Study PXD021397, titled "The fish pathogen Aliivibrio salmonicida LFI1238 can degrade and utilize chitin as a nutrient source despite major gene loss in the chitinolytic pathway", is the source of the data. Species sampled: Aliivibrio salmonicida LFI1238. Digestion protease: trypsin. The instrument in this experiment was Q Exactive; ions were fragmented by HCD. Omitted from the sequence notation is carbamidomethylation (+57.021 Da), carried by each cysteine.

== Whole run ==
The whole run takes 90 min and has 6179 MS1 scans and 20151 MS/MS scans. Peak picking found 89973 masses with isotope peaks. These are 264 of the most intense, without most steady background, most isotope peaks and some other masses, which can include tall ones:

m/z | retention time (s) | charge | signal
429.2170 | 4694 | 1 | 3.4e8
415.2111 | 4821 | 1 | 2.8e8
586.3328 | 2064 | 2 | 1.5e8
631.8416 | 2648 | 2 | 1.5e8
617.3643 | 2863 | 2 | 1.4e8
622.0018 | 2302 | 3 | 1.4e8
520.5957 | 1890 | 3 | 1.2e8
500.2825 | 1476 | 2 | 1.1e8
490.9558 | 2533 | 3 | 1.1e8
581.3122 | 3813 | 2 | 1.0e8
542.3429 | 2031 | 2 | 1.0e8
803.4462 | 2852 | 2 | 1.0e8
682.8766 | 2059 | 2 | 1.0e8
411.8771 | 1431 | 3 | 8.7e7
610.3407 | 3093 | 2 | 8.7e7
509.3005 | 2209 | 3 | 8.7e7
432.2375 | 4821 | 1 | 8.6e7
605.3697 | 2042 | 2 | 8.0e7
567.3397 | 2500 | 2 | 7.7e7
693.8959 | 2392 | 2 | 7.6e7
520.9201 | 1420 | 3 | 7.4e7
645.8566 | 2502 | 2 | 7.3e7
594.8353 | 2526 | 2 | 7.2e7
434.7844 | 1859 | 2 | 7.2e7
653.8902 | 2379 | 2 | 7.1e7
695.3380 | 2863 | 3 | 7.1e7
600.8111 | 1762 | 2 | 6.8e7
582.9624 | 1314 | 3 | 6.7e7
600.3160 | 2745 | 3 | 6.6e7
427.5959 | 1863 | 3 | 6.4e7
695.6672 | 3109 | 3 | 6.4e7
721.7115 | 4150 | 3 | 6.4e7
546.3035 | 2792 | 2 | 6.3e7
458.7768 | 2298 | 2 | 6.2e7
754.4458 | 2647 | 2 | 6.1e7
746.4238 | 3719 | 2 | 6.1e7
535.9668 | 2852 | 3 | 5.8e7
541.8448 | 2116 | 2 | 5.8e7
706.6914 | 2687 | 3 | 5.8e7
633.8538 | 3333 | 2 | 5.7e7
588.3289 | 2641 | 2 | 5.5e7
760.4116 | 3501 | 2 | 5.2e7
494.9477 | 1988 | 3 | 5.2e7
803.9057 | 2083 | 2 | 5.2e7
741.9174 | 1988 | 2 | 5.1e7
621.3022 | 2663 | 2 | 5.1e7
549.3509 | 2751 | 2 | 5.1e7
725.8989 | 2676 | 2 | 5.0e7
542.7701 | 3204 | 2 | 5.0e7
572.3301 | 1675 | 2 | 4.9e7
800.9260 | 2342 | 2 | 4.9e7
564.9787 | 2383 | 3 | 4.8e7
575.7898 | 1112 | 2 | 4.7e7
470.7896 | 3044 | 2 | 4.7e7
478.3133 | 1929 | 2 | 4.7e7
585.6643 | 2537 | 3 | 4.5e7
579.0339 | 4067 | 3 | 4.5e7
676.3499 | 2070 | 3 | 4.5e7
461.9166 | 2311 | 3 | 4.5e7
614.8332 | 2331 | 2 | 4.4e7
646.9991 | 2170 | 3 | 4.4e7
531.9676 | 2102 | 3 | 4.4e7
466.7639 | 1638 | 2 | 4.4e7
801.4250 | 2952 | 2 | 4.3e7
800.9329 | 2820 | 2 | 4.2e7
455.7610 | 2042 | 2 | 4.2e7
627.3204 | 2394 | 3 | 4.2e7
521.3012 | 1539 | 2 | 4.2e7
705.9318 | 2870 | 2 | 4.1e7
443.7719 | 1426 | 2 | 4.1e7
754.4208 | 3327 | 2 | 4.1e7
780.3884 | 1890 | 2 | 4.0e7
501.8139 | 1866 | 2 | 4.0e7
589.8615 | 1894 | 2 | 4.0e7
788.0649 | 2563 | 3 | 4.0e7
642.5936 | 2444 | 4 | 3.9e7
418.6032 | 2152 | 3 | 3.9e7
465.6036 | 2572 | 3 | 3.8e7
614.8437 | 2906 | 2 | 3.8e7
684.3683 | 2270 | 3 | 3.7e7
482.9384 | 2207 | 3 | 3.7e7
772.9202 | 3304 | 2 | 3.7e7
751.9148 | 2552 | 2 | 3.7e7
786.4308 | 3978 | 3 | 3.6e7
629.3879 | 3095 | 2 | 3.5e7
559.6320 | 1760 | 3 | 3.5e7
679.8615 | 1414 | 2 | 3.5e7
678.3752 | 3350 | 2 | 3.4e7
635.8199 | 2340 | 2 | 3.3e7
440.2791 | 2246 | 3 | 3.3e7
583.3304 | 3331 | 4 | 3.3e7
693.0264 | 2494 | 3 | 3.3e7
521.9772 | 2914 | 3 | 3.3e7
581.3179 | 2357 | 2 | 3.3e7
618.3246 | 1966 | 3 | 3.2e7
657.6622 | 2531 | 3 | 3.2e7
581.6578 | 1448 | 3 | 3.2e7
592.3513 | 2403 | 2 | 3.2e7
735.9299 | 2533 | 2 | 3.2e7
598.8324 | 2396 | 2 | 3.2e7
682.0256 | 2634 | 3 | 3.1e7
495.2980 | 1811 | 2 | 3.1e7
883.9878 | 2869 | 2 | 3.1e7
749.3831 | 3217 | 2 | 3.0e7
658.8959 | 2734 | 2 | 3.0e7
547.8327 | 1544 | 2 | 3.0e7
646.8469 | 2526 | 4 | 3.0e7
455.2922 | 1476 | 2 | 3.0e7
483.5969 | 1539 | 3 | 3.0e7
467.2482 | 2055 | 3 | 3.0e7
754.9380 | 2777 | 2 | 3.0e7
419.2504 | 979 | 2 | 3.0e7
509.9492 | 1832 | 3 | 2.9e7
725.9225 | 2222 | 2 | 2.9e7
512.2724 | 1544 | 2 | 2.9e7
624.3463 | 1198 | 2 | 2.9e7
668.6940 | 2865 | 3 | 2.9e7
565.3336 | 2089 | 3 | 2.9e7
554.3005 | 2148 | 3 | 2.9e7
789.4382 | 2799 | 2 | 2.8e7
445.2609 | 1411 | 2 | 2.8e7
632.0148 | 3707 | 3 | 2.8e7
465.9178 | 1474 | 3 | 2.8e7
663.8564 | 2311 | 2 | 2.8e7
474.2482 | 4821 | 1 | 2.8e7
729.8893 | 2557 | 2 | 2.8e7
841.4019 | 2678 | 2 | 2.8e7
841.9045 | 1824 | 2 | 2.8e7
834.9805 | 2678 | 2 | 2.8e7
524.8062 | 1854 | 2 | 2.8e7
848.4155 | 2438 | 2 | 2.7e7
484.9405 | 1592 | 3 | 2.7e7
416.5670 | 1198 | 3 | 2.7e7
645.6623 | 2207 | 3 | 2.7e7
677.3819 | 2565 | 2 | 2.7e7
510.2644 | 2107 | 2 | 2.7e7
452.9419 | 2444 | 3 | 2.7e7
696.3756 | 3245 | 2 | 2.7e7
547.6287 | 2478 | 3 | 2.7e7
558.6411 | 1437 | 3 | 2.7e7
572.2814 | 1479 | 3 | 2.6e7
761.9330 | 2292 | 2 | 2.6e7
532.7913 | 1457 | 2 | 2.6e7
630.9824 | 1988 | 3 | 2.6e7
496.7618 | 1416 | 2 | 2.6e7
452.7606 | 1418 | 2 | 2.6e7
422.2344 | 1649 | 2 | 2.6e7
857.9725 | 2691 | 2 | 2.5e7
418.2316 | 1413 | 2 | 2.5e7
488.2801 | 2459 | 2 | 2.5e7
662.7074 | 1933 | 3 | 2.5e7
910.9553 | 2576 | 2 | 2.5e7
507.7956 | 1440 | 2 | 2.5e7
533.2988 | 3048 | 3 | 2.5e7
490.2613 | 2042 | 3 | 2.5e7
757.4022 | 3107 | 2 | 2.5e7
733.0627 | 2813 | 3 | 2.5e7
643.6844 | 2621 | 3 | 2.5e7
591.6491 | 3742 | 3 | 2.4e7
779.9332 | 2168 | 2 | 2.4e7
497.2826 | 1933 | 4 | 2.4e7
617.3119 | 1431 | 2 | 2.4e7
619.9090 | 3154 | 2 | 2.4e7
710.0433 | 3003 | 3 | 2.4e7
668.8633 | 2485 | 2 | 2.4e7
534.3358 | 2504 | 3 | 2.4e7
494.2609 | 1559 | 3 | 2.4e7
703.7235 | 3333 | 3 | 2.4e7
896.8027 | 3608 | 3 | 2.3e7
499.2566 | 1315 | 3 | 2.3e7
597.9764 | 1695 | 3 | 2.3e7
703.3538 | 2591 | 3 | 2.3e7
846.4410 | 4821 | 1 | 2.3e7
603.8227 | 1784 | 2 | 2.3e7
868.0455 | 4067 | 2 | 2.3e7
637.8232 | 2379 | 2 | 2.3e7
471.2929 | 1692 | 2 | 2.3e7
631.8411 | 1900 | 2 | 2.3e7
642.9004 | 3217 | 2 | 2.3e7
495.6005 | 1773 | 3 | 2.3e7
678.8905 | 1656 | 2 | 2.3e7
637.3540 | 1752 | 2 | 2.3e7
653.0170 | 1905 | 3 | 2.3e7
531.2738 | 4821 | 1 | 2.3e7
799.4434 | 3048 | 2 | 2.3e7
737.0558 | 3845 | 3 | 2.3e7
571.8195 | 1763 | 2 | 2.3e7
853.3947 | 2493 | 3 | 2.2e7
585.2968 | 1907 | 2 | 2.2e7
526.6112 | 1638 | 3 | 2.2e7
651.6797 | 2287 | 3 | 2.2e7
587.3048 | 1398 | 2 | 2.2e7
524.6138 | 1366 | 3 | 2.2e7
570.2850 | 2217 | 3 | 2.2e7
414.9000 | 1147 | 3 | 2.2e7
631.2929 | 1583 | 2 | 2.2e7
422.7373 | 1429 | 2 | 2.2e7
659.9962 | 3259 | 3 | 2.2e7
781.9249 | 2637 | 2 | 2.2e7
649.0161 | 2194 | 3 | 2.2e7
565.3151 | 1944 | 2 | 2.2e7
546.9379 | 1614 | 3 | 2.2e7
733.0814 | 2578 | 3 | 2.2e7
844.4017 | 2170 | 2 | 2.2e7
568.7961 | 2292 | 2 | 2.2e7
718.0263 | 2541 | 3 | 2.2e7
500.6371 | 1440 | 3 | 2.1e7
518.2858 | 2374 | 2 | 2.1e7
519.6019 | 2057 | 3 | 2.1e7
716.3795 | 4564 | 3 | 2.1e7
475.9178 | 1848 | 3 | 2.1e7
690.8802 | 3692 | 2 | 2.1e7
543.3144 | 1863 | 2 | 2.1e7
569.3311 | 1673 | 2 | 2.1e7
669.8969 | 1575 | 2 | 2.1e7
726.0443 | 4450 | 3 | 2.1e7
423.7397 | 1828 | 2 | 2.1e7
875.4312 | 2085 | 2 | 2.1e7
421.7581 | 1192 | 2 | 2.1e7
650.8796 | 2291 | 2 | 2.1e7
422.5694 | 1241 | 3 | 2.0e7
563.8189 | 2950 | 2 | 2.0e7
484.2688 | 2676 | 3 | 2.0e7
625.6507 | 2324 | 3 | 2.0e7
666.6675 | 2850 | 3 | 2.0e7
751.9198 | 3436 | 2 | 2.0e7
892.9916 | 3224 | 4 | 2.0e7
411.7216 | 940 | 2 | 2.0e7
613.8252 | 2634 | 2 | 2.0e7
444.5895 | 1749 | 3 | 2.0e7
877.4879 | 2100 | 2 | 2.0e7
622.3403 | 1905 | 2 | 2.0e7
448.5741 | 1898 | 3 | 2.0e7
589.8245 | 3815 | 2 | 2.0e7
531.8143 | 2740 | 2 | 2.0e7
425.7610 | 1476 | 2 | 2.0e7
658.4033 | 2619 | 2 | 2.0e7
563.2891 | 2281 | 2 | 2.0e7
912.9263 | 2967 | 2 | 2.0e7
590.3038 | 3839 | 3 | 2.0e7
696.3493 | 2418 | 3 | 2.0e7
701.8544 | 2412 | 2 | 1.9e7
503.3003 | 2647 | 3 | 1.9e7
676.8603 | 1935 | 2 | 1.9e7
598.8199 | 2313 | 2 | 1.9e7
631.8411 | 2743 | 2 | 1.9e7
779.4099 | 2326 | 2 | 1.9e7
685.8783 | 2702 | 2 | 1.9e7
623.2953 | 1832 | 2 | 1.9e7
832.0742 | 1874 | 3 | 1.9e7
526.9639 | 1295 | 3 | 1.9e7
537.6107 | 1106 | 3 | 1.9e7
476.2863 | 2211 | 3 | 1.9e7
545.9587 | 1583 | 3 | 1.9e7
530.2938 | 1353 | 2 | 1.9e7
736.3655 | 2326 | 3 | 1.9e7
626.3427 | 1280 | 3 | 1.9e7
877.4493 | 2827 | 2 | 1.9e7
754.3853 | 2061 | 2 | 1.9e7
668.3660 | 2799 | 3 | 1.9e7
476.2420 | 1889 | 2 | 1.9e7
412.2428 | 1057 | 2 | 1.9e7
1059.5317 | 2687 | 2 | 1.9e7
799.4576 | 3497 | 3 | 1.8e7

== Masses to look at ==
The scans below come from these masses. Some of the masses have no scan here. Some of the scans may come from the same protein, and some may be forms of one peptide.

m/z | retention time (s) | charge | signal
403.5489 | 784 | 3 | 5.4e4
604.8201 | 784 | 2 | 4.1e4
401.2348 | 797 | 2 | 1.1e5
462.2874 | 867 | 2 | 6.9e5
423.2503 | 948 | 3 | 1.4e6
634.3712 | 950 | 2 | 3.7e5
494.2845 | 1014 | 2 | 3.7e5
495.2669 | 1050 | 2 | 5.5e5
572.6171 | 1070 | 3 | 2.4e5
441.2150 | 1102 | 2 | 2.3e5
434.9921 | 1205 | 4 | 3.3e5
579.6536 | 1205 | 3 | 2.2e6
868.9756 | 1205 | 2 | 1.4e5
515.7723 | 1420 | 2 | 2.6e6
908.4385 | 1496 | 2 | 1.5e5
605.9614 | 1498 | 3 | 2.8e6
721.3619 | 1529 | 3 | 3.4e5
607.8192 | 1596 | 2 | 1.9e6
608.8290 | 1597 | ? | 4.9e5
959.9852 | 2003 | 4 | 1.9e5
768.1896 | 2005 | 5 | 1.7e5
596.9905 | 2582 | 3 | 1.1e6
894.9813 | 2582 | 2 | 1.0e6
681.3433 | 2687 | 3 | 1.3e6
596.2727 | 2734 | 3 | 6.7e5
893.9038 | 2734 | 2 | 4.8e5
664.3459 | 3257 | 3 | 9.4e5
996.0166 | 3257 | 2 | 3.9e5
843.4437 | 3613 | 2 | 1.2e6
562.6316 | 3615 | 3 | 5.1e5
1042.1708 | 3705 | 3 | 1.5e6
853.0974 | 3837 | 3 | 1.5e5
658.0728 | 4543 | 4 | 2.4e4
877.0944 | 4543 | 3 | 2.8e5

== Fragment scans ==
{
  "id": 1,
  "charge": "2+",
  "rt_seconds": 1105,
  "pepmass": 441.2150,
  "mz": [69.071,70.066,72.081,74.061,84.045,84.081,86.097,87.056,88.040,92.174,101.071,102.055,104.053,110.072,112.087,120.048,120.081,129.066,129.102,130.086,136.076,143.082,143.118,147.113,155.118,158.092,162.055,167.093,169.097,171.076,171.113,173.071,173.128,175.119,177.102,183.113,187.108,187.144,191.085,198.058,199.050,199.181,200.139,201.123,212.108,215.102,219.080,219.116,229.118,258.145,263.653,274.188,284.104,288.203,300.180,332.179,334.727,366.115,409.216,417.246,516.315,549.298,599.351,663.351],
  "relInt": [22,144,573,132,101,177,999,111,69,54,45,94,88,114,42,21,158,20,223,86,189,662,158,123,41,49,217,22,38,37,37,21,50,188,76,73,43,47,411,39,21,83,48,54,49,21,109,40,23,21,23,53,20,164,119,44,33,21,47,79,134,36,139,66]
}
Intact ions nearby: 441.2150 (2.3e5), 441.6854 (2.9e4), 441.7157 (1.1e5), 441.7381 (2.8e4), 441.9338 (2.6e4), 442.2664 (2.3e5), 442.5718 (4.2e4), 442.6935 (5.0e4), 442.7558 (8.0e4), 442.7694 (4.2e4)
Annotation:
immonium V 72.08
immonium E-H2O 84.05
immonium L/I 86.10
immonium E 102.06
immonium M 104.05
immonium R-NH3 112.09
y1-NH3 158.09
y1 175.12
a2 191.09
internal VE-CO 201.12
b2 219.08
internal VE 229.12
y2 288.20
y5-CH4SO^2 300.18
y5^2 332.18
b3 366.12
parent-CH4SO^2 409.22
y3 417.25
y4 516.32
y5-CH4SO 599.35
y5 663.35
Rank 1: SMM(ox)VEIR (prob. 0.99)

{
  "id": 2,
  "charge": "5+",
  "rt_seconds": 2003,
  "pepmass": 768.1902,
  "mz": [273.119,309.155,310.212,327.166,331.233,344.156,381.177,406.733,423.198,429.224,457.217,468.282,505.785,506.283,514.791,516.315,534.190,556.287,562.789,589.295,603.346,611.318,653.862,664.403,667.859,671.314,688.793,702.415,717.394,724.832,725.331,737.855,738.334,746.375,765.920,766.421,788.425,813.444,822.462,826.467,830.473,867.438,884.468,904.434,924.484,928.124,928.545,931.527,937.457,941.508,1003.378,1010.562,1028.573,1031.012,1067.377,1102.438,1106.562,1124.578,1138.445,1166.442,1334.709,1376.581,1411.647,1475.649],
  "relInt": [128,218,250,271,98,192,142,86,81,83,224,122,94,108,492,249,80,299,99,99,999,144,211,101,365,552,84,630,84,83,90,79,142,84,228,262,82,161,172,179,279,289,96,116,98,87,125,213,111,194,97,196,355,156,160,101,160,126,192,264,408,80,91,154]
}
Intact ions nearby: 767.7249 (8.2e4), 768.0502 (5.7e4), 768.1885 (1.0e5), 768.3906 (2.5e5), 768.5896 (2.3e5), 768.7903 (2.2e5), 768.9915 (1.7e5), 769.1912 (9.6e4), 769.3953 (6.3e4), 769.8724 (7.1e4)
Annotation:
internal SGQ 273.12
internal PTQ-H2O 309.16
internal IPV 310.21
internal PTQ 327.17
y3 331.23
internal SGQA 344.16
y8-H2O^2 406.73
internal AHVD 423.20
a4 429.22
b4 457.22
internal KEPI 468.28
y10-H2O^2 505.79
y10-H2O^2 isotope 506.28
y10^2 514.79
y5 516.32
b5 556.29
b10^2 562.79
y6 603.35
b11^2 611.32
internal PVKEPI 664.40
b12^2 667.86
b6 671.31
y7 702.42
b14^2 765.92
b14^2 isotope 766.42
y8-NH3 813.44
b15^2 822.46
y8 830.47
b8 867.44
y9 931.53
y10-H2O 1010.56
y10 1028.57
b10-H2O 1106.56
b10 1124.58
b12 1334.71
Rank 1: TFAHVDPVKEPIPVIPTCHYM(ox)M(ox)GGVPTQVSGQAIK (prob. 0.90)

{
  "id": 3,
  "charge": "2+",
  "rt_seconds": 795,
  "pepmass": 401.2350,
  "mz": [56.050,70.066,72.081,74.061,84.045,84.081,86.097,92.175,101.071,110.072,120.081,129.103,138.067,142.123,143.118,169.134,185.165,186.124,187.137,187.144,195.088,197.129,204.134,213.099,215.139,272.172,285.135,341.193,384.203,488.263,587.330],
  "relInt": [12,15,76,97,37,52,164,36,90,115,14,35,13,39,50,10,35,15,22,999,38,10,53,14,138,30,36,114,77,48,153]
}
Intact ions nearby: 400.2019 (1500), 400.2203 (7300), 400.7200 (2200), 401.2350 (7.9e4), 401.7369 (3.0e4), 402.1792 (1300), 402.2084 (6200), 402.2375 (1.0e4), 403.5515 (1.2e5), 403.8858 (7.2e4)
Annotation:
immonium V 72.08
a1 74.06
immonium K-NH3 84.08
immonium L/I 86.10
immonium H 110.07
immonium F 120.08
y1-H2O 129.10
y2-H2O 186.12
a2 187.14
internal HG 195.09
b2-H2O 197.13
y2 204.13
b2 215.14
internal FH 285.14
y3 341.19
internal VFH 384.20
y4 488.26
y5 587.33
Rank 1: TIVFHGK (prob. 0.99)

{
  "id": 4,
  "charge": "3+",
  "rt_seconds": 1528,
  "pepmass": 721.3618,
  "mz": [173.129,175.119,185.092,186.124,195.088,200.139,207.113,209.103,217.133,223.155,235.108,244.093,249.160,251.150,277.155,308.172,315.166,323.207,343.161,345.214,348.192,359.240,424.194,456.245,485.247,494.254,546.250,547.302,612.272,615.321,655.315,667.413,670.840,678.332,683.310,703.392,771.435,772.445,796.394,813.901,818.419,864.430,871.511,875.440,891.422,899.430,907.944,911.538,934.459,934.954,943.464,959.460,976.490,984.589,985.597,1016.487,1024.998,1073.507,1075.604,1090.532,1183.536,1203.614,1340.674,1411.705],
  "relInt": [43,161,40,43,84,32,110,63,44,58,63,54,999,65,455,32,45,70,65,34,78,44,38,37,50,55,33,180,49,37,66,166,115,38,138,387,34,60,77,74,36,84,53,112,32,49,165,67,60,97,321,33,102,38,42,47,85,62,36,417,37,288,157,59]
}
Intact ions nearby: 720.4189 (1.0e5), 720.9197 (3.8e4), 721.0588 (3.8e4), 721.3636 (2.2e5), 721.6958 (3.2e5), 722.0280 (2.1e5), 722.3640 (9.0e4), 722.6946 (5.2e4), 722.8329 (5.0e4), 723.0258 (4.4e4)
Annotation:
y1 175.12
internal YA-CO 207.11
internal AH 209.10
internal HI-CO 223.16
internal YA 235.11
a2 249.16
internal HI 251.15
b2 277.16
b3 348.19
y3 359.24
internal TNAH 424.19
y5 547.30
y13^2 670.84
y7 703.39
y16^2 813.90
y8 818.42
y17^2 864.43
y9 875.44
y18-NH3^2 899.43
y18^2 907.94
y19-H2O^2 934.46
y19-NH3^2 934.95
y19^2 943.46
b9 959.46
y10 976.49
y20-NH3^2 1016.49
y20^2 1025.00
y11-NH3 1073.51
y11 1090.53
y12 1203.61
y13 1340.67
y14 1411.71
Rank 1: IYASTTNAHINTGDGVGMAIR (prob. 0.99)

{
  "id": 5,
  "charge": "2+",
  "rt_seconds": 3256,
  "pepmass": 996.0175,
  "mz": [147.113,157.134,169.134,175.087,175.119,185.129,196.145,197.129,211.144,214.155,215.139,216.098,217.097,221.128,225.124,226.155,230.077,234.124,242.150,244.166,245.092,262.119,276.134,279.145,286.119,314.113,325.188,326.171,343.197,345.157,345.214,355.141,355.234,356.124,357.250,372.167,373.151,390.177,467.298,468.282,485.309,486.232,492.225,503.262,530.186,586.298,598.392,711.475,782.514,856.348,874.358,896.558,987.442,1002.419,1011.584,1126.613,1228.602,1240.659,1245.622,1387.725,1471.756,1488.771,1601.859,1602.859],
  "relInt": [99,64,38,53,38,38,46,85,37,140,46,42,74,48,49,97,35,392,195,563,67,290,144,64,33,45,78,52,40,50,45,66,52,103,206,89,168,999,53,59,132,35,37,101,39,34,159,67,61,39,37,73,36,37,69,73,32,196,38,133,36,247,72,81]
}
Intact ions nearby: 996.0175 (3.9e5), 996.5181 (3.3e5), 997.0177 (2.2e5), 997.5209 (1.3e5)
Annotation:
y1 147.11
internal AL-CO 157.13
internal AL 185.13
internal IT-H2O 197.13
internal LP 211.14
internal QI-CO 214.16
internal IT 215.14
y2-H2O 226.16
internal ND 230.08
a2 234.12
internal QI 242.15
y2 244.17
b2-NH3 245.09
b2 262.12
internal FQ 276.13
internal QIT-H2O 325.19
internal QIT 343.20
internal LLQ 355.23
y3 357.25
b3-H2O 372.17
b3-NH3 373.15
b3 390.18
y4-H2O 467.30
y4-NH3 468.28
y4 485.31
b4-NH3 486.23
b4 503.26
b5-H2O 586.30
y5 598.39
y6 711.48
y7 782.51
y8 896.56
y9 1011.58
y10 1126.61
y11 1240.66
y12 1387.73
y13-NH3 1471.76
y13 1488.77
y14 1601.86
y14 isotope 1602.86
Rank 1: NFQITFNDDNALLQLPK (prob. 0.99)

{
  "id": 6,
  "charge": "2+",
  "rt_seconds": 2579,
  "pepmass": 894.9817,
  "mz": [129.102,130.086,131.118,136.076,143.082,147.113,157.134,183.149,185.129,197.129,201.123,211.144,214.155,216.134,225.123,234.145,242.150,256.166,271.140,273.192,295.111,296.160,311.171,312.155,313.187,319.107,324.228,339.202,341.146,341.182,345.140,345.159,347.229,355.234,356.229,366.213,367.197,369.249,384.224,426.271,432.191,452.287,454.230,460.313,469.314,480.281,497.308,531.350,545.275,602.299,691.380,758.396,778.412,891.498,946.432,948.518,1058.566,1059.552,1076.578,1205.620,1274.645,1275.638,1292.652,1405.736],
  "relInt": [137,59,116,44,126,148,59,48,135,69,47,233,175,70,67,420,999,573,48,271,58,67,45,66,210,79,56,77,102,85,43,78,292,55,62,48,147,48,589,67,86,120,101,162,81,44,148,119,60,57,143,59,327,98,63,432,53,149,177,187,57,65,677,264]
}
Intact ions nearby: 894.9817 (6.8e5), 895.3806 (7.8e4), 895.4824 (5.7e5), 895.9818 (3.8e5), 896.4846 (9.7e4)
Annotation:
y1-H2O 129.10
y1-NH3 130.09
b2 143.08
y1 147.11
internal AL-CO 157.13
internal AL 185.13
internal IS 201.12
internal LQ-CO 214.16
y2-H2O 216.13
y2 234.15
internal LQ 242.15
b3 256.17
internal ALQ 313.19
internal SCA 319.11
internal SEQ 345.14
internal CAL 345.16
y3 347.23
internal LQI 355.23
a4 356.23
b4-H2O 366.21
b4-NH3 367.20
b4 384.22
internal ALQI 426.27
internal LSCA 432.19
y4 460.31
a5 469.31
b5-NH3 480.28
b5 497.31
y5 531.35
y6 691.38
y14-H2O^2 758.40
y7 778.41
y8 891.50
y9 948.52
y10-H2O 1058.57
y10-NH3 1059.55
y10 1076.58
y11 1205.62
y12-H2O 1274.65
y12-H2O isotope 1275.64
y12 1292.65
y13 1405.74
Rank 1: AALQISEQGLSCALLSK (prob. 0.99)

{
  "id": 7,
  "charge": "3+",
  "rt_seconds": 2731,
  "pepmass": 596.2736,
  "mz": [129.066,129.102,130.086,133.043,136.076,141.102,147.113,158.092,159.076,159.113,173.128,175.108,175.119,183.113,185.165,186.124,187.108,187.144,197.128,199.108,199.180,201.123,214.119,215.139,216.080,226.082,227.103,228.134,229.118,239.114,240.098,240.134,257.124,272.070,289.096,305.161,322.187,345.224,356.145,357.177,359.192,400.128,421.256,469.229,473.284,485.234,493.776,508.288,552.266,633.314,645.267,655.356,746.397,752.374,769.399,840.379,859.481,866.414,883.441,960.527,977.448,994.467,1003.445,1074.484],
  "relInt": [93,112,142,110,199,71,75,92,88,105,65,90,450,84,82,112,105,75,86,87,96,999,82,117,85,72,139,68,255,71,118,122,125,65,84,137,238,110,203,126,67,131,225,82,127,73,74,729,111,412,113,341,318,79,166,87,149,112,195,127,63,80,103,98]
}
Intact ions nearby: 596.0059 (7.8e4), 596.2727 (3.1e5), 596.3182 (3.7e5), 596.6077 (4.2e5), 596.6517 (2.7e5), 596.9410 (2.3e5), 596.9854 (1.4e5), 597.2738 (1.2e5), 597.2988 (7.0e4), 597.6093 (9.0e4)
Annotation:
immonium C(cam) 133.04
y1-NH3 158.09
internal SV-CO 159.11
y1 175.12
internal SV 187.11
a2 201.12
b2 229.12
internal QQ 257.12
internal QC 289.10
y2-NH3 305.16
y2 322.19
b3 357.18
y3 421.26
b4 485.23
y4 508.29
b5 645.27
y5 655.36
y6-NH3 752.37
y6 769.40
y7-NH3 866.41
y7 883.44
y8-NH3 994.47
Rank 1: DLQQCMQNNFSVFR (prob. 0.99)
Looks chimeric with: ASVTPEELTLLCQGIR/3 at m/z 596.32, with b2 159.08, y3 345.22, b4 359.19, y4 473.28, y5 633.31, y6 746.40, y7 859.48, y8 960.53

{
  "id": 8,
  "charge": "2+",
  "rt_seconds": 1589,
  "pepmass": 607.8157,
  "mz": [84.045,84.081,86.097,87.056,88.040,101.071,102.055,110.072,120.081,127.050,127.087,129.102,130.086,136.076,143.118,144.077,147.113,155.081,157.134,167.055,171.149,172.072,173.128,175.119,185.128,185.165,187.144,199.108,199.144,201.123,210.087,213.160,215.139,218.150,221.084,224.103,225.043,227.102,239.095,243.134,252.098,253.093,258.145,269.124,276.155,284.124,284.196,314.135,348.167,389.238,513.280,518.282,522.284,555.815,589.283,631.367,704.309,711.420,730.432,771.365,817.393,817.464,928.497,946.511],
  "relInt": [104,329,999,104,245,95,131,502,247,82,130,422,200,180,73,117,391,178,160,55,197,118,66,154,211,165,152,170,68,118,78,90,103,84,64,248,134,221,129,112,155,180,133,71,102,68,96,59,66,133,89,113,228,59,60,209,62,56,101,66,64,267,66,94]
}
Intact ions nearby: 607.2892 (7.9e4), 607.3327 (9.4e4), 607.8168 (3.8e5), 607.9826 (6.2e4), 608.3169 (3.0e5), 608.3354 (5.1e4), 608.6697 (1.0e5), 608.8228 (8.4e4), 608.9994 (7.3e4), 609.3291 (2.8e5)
Annotation:
immonium E-H2O 84.05
immonium K-NH3 84.08
immonium L/I 86.10
a1 87.06
immonium E 102.06
y1-H2O 129.10
y1-NH3 130.09
a2 144.08
y1 147.11
b2 172.07
b3-NH3 252.10
y2-H2O 258.15
b3 269.12
y2 276.16
internal GPE 284.12
internal PES 314.14
y3 389.24
y9-H2O^2 513.28
y4 518.28
y9^2 522.28
y5 631.37
y6 730.43
y7 817.46
y8-H2O 928.50
y8 946.51
Rank 1: NGPESVIELEK (prob. 0.99)

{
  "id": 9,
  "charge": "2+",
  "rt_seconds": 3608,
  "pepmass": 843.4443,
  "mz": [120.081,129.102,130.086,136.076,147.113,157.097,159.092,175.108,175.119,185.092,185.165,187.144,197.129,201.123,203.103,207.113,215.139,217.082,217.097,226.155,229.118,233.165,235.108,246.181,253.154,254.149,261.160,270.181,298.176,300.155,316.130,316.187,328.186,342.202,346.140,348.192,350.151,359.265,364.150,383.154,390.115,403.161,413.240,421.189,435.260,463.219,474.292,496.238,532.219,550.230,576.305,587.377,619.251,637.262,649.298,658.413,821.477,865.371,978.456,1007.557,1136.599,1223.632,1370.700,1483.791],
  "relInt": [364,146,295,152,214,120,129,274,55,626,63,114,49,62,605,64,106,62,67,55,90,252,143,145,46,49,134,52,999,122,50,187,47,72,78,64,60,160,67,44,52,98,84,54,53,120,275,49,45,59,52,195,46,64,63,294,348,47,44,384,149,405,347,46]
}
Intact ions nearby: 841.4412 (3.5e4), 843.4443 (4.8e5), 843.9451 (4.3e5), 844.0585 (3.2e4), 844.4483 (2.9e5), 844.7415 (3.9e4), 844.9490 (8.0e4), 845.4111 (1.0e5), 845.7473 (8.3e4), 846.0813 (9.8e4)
Annotation:
immonium F 120.08
y1-H2O 129.10
y1-NH3 130.09
immonium Y 136.08
y1 147.11
immonium W 159.09
a2 175.11
b2-H2O 185.09
internal TI-CO 187.14
internal TI-H2O 197.13
internal LD-CO 201.12
b2 203.10
internal FS-CO 207.11
internal TI 215.14
internal SE 217.08
internal FS-H2O 217.10
internal LD 229.12
internal IF-CO 233.17
internal FS 235.11
y2 246.18
internal IF 261.16
b3-H2O 298.18
internal ALD 300.16
internal EW 316.13
b3 316.19
internal DLV 328.19
internal LDL 342.20
internal FSE-H2O 346.14
internal IFS 348.19
internal WY 350.15
y3 359.27
internal FSE 364.15
internal SEW 403.16
internal ALDL 413.24
internal WYA 421.19
internal YALD 463.22
y4 474.29
internal FSEW 550.23
y5 587.38
y6 658.41
y7 821.48
y8 1007.56
y9 1136.60
y10 1223.63
y11 1370.70
y12 1483.79
Rank 1: TTIFSEWYALDLVK (prob. 0.99)

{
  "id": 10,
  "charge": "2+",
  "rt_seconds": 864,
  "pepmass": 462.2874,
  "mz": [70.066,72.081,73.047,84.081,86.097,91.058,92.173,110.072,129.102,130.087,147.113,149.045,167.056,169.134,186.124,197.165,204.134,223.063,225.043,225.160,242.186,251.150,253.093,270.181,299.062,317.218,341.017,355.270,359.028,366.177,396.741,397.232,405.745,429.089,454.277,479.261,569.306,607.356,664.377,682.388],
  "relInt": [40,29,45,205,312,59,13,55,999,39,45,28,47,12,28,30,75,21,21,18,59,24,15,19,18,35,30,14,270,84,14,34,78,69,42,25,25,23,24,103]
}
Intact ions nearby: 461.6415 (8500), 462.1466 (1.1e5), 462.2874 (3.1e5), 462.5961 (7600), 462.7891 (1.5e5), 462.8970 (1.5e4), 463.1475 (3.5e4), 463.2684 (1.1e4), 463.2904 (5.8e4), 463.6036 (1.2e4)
Annotation:
immonium K-NH3 84.08
immonium L/I 86.10
immonium H 110.07
y1-H2O 129.10
y1-NH3 130.09
y1 147.11
y2-H2O 186.12
y2 204.13
b2-NH3 225.16
b2 242.19
y3 317.22
b3 355.27
internal LDH 366.18
y7-H2O^2 396.74
y7-NH3^2 397.23
y7^2 405.75
y4 454.28
internal LDHL 479.26
y5 569.31
b5 607.36
y6-H2O 664.38
y6 682.39
Rank 1: LKLDHLGK (prob. 0.99)

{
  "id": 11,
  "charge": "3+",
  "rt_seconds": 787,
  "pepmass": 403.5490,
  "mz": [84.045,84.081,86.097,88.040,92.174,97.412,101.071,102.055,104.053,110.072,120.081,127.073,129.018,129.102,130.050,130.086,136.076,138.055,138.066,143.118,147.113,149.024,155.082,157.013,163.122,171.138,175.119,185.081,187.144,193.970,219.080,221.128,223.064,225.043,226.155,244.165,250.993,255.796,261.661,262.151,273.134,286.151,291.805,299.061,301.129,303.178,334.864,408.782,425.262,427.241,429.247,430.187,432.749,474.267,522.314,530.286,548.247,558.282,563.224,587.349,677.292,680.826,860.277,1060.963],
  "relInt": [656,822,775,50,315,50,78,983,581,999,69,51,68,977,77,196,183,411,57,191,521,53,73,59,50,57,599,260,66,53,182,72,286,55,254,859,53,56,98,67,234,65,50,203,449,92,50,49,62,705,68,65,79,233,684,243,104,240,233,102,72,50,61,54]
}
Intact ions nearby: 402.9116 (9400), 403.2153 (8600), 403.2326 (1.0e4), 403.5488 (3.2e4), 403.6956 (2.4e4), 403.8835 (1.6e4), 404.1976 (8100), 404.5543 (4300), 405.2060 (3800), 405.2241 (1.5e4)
Annotation:
immonium E-H2O 84.05
immonium L/I 86.10
immonium E 102.06
immonium M 104.05
immonium H 110.07
y1 175.12
y4^2 261.66
y3 425.26
b4 427.24
y4 522.31
a5 530.29
b5 558.28
Rank 1: RGVNMEPIHR (prob. 0.99)

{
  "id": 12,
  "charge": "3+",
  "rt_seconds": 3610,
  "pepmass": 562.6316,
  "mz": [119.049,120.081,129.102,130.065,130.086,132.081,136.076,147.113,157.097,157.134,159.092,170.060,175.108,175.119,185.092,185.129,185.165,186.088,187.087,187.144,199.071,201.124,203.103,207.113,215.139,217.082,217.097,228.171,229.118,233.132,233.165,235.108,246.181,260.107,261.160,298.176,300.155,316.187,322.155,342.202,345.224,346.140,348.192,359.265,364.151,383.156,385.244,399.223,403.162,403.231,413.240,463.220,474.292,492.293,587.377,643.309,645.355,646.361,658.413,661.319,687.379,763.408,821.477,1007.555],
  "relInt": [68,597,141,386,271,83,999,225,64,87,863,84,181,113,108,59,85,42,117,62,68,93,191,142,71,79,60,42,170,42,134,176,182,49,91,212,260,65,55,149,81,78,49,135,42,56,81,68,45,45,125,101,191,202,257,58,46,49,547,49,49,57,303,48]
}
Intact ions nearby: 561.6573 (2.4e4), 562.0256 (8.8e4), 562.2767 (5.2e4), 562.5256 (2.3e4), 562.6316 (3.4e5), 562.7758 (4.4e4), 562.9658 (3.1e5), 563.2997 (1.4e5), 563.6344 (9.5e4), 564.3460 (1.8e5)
The same neutral mass as scan 9, at another charge and at about the same time. The peaks in common include that scan's y1, y2, y3, y4, y5, y6, y7 and y8.
Annotation:
immonium F 120.08
y1-H2O 129.10
y1-NH3 130.09
immonium Y 136.08
y1 147.11
internal AL-CO 157.13
immonium W 159.09
a2 175.11
b2-H2O 185.09
internal AL 185.13
internal TI-CO 187.14
internal SE-H2O 199.07
internal LD-CO 201.12
b2 203.10
internal FS-CO 207.11
internal TI 215.14
internal SE 217.08
internal FS-H2O 217.10
y2-H2O 228.17
internal LD 229.12
internal IF-CO 233.17
internal FS 235.11
y2 246.18
internal IF 261.16
b3-H2O 298.18
internal ALD 300.16
b3 316.19
internal LDL 342.20
internal FSE-H2O 346.14
internal IFS 348.19
y3 359.27
internal FSE 364.15
internal SEW 403.16
internal ALDL 413.24
internal YALD 463.22
y4 474.29
y5 587.38
y6 658.41
b6-H2O 661.32
y7 821.48
y8 1007.56
Rank 1: TTIFSEWYALDLVK (prob. 0.99)

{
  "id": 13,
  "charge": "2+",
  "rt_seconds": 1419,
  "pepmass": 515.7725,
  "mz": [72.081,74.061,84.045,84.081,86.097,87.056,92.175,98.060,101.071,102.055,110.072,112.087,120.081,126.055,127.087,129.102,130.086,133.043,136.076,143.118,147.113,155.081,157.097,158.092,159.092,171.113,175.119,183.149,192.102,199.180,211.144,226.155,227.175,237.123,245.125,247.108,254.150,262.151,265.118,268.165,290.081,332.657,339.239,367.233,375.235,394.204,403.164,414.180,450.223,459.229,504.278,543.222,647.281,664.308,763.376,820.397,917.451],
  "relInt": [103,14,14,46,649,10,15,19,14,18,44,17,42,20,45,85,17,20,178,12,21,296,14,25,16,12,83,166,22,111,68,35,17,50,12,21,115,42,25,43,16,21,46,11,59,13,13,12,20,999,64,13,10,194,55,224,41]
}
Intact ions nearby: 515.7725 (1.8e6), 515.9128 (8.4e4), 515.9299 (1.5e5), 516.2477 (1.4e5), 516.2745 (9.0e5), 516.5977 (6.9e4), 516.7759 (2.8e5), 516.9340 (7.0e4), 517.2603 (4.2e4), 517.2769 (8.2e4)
Annotation:
immonium V 72.08
immonium E-H2O 84.05
immonium L/I 86.10
immonium E 102.06
immonium R-NH3 112.09
internal PG-CO 127.09
internal GV-CO 129.10
immonium C(cam) 133.04
internal PG 155.08
internal GV 157.10
y1-NH3 158.09
y1 175.12
a2 183.15
b2 211.14
y2-NH3 245.13
internal PGV 254.15
y2 262.15
b3 268.17
internal CE 290.08
y5^2 332.66
a4 339.24
b4 367.23
y3 375.24
internal CEL 403.16
internal PGVC 414.18
y8-H2O^2 450.22
y8^2 459.23
y4 504.28
internal PGVCE 543.22
y5-NH3 647.28
y5 664.31
y6 763.38
y7 820.40
y8 917.45
Rank 1: LPGVCELSR (prob. 0.99)

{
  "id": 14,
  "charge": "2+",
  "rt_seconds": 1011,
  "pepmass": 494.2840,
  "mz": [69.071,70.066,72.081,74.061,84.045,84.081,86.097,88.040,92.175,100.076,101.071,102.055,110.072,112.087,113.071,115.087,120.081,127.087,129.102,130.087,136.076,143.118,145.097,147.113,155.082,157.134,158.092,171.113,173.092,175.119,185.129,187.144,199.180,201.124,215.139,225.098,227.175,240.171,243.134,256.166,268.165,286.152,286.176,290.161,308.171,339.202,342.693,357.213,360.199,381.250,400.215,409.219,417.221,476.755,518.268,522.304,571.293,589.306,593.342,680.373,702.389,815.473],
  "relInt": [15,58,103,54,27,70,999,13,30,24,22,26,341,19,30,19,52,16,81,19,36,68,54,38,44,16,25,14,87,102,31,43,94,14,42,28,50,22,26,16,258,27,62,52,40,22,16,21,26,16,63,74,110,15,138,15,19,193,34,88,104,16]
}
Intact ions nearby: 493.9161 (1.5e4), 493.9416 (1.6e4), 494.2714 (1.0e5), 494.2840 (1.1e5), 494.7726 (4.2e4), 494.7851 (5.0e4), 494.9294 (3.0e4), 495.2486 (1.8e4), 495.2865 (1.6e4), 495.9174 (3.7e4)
Annotation:
immonium T 74.06
immonium L/I 86.10
immonium R-NH3 112.09
a2 145.10
b2-H2O 155.08
internal LA-CO 157.13
y1-NH3 158.09
b2 173.09
y1 175.12
internal LA 185.13
internal TI-CO 187.14
internal IL-CO 199.18
internal TI 215.14
internal IL 227.18
b3-H2O 268.17
y3-NH3 286.15
b3 286.18
y8-H2O^2 342.69
y4 360.20
b4-H2O 381.25
y5 417.22
y6 518.27
y7-H2O 571.29
y7 589.31
y8 702.39
y9 815.47
Rank 1: ATILATGGAGR (prob. 0.99)
Looks chimeric with: GLHSAFTVR/2 at m/z 494.27, with b2 171.11, b3 308.17, y4 522.30, y5 593.34, y6 680.37

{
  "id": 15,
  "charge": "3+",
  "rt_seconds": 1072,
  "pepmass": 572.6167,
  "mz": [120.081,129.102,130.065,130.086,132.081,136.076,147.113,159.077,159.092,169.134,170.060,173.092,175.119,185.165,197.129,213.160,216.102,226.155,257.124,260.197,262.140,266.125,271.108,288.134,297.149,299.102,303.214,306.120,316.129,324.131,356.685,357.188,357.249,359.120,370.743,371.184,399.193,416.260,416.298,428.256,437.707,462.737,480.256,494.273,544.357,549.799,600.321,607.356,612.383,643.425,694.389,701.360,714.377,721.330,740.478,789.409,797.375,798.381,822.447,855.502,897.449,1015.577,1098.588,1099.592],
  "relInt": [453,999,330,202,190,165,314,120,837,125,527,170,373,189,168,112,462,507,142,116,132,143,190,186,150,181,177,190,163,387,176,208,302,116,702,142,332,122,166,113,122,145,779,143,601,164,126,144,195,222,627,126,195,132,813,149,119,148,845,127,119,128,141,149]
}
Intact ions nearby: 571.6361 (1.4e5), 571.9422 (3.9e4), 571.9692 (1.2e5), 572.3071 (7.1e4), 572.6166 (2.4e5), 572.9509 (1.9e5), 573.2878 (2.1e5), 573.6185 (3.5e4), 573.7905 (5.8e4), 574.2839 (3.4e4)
Annotation:
y1-H2O 129.10
y1-NH3 130.09
y1 147.11
immonium W 159.09
a2 288.13
y2 303.21
b2 316.13
internal GGED 359.12
y6^2 370.74
y3 416.30
y7^2 428.26
y4 544.36
y10^2 549.80
y11^2 600.32
y5 643.43
y6 740.48
y7 855.50
y10 1098.59
y10 isotope 1099.59
Rank 1: WENSTGGEDPVQIRK (prob. 0.99)

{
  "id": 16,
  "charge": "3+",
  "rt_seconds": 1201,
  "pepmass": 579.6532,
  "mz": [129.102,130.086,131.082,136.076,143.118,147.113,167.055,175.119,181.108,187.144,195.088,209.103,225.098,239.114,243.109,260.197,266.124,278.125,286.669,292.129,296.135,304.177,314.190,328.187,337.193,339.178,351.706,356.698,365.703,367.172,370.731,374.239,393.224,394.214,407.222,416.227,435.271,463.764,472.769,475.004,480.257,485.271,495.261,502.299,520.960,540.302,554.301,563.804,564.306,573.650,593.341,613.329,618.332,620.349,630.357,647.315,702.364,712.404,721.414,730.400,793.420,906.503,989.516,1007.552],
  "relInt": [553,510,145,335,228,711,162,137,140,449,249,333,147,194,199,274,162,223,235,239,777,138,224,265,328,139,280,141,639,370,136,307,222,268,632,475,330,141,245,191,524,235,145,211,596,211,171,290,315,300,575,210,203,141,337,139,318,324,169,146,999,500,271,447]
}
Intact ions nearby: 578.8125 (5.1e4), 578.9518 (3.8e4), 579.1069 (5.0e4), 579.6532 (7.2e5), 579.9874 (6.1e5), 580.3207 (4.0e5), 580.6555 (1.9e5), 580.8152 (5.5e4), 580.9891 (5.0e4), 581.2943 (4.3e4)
Annotation:
y1-H2O 129.10
y1-NH3 130.09
a2 131.08
immonium Y 136.08
y1 147.11
internal HA-CO 181.11
internal GH 195.09
internal HA 209.10
internal HT 239.11
internal QN 243.11
y2 260.20
internal GHA 266.12
b3-H2O 278.13
internal YQ 292.13
b3 296.14
a4 339.18
b7-H2O^2 356.70
b7^2 365.70
b4 367.17
y3 374.24
b8-H2O^2 407.22
b8^2 416.23
internal HALL 435.27
b9-H2O^2 463.76
b9^2 472.77
b5 480.26
y4-NH3 485.27
y4 502.30
b10^2 554.30
y9-H2O^2 563.80
y9-H2O^2 isotope 564.31
parent-H2O^3 573.65
b6 593.34
y5-NH3 613.33
b11^2 618.33
y10-H2O^2 620.35
y5 630.36
y12-H2O^2 712.40
y12^2 721.41
b7 730.40
y6 793.42
y7 906.50
y8 1007.55
Rank 1: TGHALLHTLYQQNIK (prob. 0.99)

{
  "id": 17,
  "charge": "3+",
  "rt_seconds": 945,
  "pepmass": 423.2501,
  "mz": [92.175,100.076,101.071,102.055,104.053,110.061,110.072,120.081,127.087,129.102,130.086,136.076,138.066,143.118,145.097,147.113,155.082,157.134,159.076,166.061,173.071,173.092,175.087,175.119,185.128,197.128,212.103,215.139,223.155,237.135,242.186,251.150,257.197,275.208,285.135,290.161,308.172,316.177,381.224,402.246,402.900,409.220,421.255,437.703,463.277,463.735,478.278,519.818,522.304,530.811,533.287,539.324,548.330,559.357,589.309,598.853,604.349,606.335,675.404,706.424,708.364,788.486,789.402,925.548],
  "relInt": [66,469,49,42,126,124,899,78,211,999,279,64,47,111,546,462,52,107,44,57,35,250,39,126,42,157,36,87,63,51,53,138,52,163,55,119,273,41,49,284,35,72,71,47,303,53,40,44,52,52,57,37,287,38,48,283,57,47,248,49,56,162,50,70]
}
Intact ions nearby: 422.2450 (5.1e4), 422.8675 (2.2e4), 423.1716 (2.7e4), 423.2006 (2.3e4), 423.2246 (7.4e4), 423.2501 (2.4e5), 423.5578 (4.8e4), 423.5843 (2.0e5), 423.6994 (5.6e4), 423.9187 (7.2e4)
Annotation:
immonium E 102.06
immonium H 110.07
y1-H2O 129.10
y1-NH3 130.09
a2 145.10
y1 147.11
b2-H2O 155.08
internal TG 159.08
b2 173.09
internal TL-H2O 197.13
b3-H2O 212.10
internal TL 215.14
internal LH-CO 223.16
internal LK 242.19
internal LH 251.15
y2-H2O 257.20
y2 275.21
internal GLH 308.17
internal TGLH 409.22
internal GLHL 421.26
y8^2 463.28
y9^2 519.82
y10-H2O^2 539.32
y10^2 548.33
y11^2 598.85
y6 675.40
y7 788.49
y8 925.55
Rank 1: ATGLHLGETLKK (prob. 0.99)

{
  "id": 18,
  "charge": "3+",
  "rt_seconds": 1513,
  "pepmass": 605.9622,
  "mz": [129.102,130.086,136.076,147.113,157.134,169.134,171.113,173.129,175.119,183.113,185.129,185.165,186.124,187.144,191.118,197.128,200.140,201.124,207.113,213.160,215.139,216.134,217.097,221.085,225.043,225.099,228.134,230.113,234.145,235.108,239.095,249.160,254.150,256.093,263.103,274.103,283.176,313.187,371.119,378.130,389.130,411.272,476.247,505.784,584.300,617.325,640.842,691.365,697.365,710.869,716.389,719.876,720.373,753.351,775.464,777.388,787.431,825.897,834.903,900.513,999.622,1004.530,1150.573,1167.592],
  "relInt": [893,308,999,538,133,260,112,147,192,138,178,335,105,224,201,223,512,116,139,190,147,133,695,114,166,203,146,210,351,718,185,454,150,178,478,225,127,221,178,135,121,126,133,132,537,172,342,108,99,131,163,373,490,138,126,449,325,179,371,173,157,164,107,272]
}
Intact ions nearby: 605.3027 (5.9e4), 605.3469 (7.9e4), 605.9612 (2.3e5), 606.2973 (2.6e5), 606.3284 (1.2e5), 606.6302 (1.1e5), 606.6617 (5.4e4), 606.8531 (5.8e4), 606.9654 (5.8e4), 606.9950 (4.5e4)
Annotation:
y1-H2O 129.10
y1-NH3 130.09
immonium Y 136.08
y1 147.11
internal TI-CO 187.14
internal TI-H2O 197.13
internal TI 215.14
y2-H2O 216.13
y5-NH3^2 230.11
y2 234.15
a2 235.11
internal DGT-H2O 256.09
b2 263.10
internal DGT 274.10
b3 378.13
internal DDGT 389.13
y5 476.25
y10^2 584.30
y11^2 640.84
y12^2 691.37
y13-H2O^2 710.87
y13^2 719.88
y7 720.37
y14^2 777.39
y15-H2O^2 825.90
y15^2 834.90
y9 1004.53
y10-NH3 1150.57
y10 1167.59
Rank 1: FDDGTIYQRPFGGQSK (prob. 0.99)

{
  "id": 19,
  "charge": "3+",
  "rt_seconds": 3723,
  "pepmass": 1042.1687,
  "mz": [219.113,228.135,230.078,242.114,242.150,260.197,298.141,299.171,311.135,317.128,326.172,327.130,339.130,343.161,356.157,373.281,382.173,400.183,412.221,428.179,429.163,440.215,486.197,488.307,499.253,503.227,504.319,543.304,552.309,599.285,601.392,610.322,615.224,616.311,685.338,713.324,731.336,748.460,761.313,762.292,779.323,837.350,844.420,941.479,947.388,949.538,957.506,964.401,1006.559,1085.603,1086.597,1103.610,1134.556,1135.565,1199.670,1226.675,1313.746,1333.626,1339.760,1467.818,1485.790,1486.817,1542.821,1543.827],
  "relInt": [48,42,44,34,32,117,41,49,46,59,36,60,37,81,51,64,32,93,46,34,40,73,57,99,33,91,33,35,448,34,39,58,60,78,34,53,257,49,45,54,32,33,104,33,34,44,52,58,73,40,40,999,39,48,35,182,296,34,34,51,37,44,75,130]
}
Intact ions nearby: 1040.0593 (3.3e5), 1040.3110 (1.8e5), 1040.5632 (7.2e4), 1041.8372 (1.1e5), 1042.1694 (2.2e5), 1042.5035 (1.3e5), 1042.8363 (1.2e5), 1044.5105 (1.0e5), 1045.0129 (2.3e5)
Annotation: no assignments
Rank 1: not identified
A peptide near this m/z would explain some peaks: QTTDEGFGQSTCVGIGGDPIPGSNFIDILK/3 at m/z 1041.84, with y2 260.20, y3 373.28, y4 488.31, y5 601.39, y6 748.46, b7 779.32, y8 949.54, b9 964.40, y9 1006.56, y10 1103.61, y12 1313.75, y14 1485.79, y15 1542.82

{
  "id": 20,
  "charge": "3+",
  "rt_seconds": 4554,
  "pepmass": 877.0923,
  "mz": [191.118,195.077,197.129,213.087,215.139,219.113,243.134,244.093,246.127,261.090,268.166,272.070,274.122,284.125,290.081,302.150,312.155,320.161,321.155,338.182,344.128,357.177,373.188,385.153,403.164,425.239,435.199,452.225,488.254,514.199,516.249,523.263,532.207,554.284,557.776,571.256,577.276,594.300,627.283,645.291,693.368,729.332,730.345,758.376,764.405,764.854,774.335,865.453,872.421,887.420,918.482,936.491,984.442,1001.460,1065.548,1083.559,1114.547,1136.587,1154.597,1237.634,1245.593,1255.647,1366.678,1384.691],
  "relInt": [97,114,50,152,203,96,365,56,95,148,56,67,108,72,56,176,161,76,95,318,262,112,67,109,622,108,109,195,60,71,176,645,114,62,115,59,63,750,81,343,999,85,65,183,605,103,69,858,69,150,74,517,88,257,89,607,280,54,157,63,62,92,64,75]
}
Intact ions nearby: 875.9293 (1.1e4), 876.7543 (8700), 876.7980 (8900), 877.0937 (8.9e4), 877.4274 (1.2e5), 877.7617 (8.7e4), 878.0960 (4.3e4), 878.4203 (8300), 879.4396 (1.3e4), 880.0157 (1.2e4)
Annotation:
internal AF-CO 191.12
a2 215.14
internal AF 219.11
b2 243.13
internal EN 244.09
internal CL-CO 246.13
internal ME 261.09
internal EC-H2O 272.07
internal CL 274.12
internal EC 290.08
internal TAF-H2O 302.15
internal TAF 320.16
y2-NH3 321.16
y2 338.18
internal LEN 357.18
b3-H2O 385.15
b3 403.16
y3-NH3 435.20
y3 452.23
a4 488.25
b4 516.25
y4 523.26
internal ECLE 532.21
y5-NH3 577.28
y5 594.30
b5-H2O 627.28
b5 645.29
y6 693.37
b6 758.38
y7 764.41
y8 865.45
b7 887.42
y9-H2O 918.48
y9 936.49
b8-NH3 984.44
b8 1001.46
y10-H2O 1065.55
y10 1083.56
b9 1114.55
y11-H2O 1136.59
y11 1154.60
y12-H2O 1237.63
b10 1245.59
y12 1255.65
y13-H2O 1366.68
y13 1384.69
Rank 1: IECLELENLMETAFATAVAANYR (prob. 0.99)

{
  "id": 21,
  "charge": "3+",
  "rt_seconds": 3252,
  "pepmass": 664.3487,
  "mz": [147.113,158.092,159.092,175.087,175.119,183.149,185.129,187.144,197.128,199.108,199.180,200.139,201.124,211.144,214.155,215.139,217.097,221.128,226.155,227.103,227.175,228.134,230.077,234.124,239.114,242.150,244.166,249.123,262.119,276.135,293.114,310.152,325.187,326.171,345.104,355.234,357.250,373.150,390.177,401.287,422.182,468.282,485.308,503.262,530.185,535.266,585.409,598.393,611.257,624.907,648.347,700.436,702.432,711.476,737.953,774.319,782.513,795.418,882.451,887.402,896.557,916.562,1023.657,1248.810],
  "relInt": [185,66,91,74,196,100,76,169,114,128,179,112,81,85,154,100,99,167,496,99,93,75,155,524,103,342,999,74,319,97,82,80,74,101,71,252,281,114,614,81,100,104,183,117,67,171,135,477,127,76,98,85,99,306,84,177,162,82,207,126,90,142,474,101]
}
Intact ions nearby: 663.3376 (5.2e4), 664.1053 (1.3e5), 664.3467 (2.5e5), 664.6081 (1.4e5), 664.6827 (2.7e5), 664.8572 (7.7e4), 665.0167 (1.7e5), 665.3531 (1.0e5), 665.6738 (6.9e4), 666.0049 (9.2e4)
Same neutral mass as scan 5, at another charge and at about the same time. Shared peaks include scan 5's y1, y2, y3, y4, y5, y6, y7 and y8.
Annotation:
y1 147.11
internal LP-CO 183.15
internal AL 185.13
internal IT-CO 187.14
internal IT-H2O 197.13
internal LL-CO 199.18
internal LP 211.14
internal QI-CO 214.16
internal IT 215.14
internal TF-CO 221.13
y2-H2O 226.16
internal LL 227.18
internal ND 230.08
a2 234.12
internal QI 242.15
y2 244.17
internal TF 249.12
b2 262.12
internal FQ 276.14
internal NDD 345.10
internal LLQ 355.23
y3 357.25
b3-NH3 373.15
b3 390.18
y4-NH3 468.28
y4 485.31
b4 503.26
y5 598.39
y6 711.48
y7 782.51
y8 896.56
Rank 1: NFQITFNDDNALLQLPK (prob. 0.99)
Looks chimeric with: THAWDYIYEPEPKPLLDALLIR/4 at m/z 664.11, with y1 175.12, b2 239.11, b3 310.15, y3 401.29, y5 585.41, b5 611.26, y6 700.44, b6 774.32, b7 887.40, y9 1023.66, y11 1248.81

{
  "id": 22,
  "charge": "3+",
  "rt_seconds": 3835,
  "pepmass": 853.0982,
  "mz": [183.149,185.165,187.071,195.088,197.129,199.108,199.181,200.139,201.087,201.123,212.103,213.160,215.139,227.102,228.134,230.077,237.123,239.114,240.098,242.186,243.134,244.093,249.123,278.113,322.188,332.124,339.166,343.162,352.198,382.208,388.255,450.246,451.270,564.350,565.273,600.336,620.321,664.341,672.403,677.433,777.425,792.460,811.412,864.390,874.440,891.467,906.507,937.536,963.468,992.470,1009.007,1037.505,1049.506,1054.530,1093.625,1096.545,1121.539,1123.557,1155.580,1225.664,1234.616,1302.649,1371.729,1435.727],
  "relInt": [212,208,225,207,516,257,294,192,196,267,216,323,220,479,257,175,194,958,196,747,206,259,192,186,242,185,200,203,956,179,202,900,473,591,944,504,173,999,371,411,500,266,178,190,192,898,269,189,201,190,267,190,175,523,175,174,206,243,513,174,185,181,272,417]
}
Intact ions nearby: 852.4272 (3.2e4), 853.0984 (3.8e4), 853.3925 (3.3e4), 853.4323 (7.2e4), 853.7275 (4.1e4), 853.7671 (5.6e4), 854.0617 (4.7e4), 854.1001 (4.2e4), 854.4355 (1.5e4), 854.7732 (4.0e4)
Annotation:
internal IV-CO 185.17
internal NL-CO 200.14
internal IV 213.16
internal NL 228.13
internal DN 230.08
b2 239.11
internal DQ 244.09
internal FT 249.12
internal YN 278.11
y2 322.19
internal LDN 343.16
b3 352.20
y3 450.25
b4 451.27
b5 564.35
y4 565.27
y5 664.34
b6 677.43
y6 777.43
b7 792.46
y7-NH3 874.44
y7 891.47
b8 906.51
y8-NH3 1037.51
y8 1054.53
y9 1155.58
y10 1302.65
Rank 1: THIVLLDNFDSFTYNLVDQFR (prob. 0.99)
Looks chimeric with: LGLKPDEIAVGMVISAVDESVDATK/3 at m/z 853.12, with y6 620.32, y8 864.39, b9 937.54, y9 963.47, b11 1093.63, y11 1121.54, y12 1234.62

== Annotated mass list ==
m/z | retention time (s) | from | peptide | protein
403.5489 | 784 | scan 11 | RGVNMEPIHR | sdhA
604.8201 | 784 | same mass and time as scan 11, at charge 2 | RGVNMEPIHR | sdhA
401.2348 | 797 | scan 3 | TIVFHGK | Lipoprotein (B6EHX2)
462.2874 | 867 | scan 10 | LKLDHLGK | sdhA
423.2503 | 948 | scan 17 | ATGLHLGETLKK | sdhA
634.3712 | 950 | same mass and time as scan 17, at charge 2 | ATGLHLGETLKK | sdhA
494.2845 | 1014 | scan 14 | ATILATGGAGR | sdhA
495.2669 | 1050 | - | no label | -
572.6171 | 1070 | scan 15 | WENSTGGEDPVQIRK | sdhA
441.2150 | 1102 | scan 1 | SMM(ox)VEIR | sdhA
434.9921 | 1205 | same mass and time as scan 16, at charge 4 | TGHALLHTLYQQNIK | sdhA
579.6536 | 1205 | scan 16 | TGHALLHTLYQQNIK | sdhA
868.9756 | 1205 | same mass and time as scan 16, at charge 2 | TGHALLHTLYQQNIK | sdhA
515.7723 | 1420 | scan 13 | LPGVCELSR | sdhA
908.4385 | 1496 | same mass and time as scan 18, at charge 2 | FDDGTIYQRPFGGQSK | sdhA
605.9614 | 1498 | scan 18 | FDDGTIYQRPFGGQSK | sdhA
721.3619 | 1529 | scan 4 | IYASTTNAHINTGDGVGMAIR | sdhA
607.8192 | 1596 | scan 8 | NGPESVIELEK | sdhA
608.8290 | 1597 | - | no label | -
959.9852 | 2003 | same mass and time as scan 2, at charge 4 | TFAHVDPVKEPIPVIPTCHYM(ox)M(ox)GGVPTQVSGQAIK | sdhA
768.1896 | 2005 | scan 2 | TFAHVDPVKEPIPVIPTCHYM(ox)M(ox)GGVPTQVSGQAIK | sdhA
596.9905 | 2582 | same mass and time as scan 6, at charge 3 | AALQISEQGLSCALLSK | sdhA
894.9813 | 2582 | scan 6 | AALQISEQGLSCALLSK | sdhA
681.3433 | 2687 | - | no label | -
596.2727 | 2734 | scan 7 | DLQQCMQNNFSVFR | sdhA
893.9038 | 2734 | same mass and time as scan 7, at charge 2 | DLQQCMQNNFSVFR | sdhA
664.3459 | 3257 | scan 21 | NFQITFNDDNALLQLPK | Lipoprotein (B6EHX2)
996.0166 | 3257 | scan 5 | NFQITFNDDNALLQLPK | Lipoprotein (B6EHX2)
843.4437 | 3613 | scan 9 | TTIFSEWYALDLVK | sdhA
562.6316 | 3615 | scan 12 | TTIFSEWYALDLVK | sdhA
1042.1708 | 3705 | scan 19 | no label | -
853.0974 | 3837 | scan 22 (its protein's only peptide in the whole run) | THIVLLDNFDSFTYNLVDQFR | trpG (rests on one peptide)
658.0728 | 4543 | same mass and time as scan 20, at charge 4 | IECLELENLMETAFATAVAANYR | sdhA
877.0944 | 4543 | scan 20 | IECLELENLMETAFATAVAANYR | sdhA

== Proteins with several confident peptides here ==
- Scans 1, 2, 4, 6, 7, 8, 9, 10, 11, 12, 13, 14, 15, 16, 17, 18 and 20: 16 peptides of Succinate dehydrogenase flavoprotein subunit (sdhA, B6EHV2). These scans cover residues 23-39, 92-102, 110-125, 142-156, 159-172, 198-229, 293-299, 314-321, 328-371, 415-426, 448-476, 512-534 and 570-579 of its 589 residues.
- Scans 3, 5 and 21: 2 peptides of Lipoprotein (VSAL_I0866, B6EHX2). These scans cover residues 38-54 and 82-88 of its 108 residues.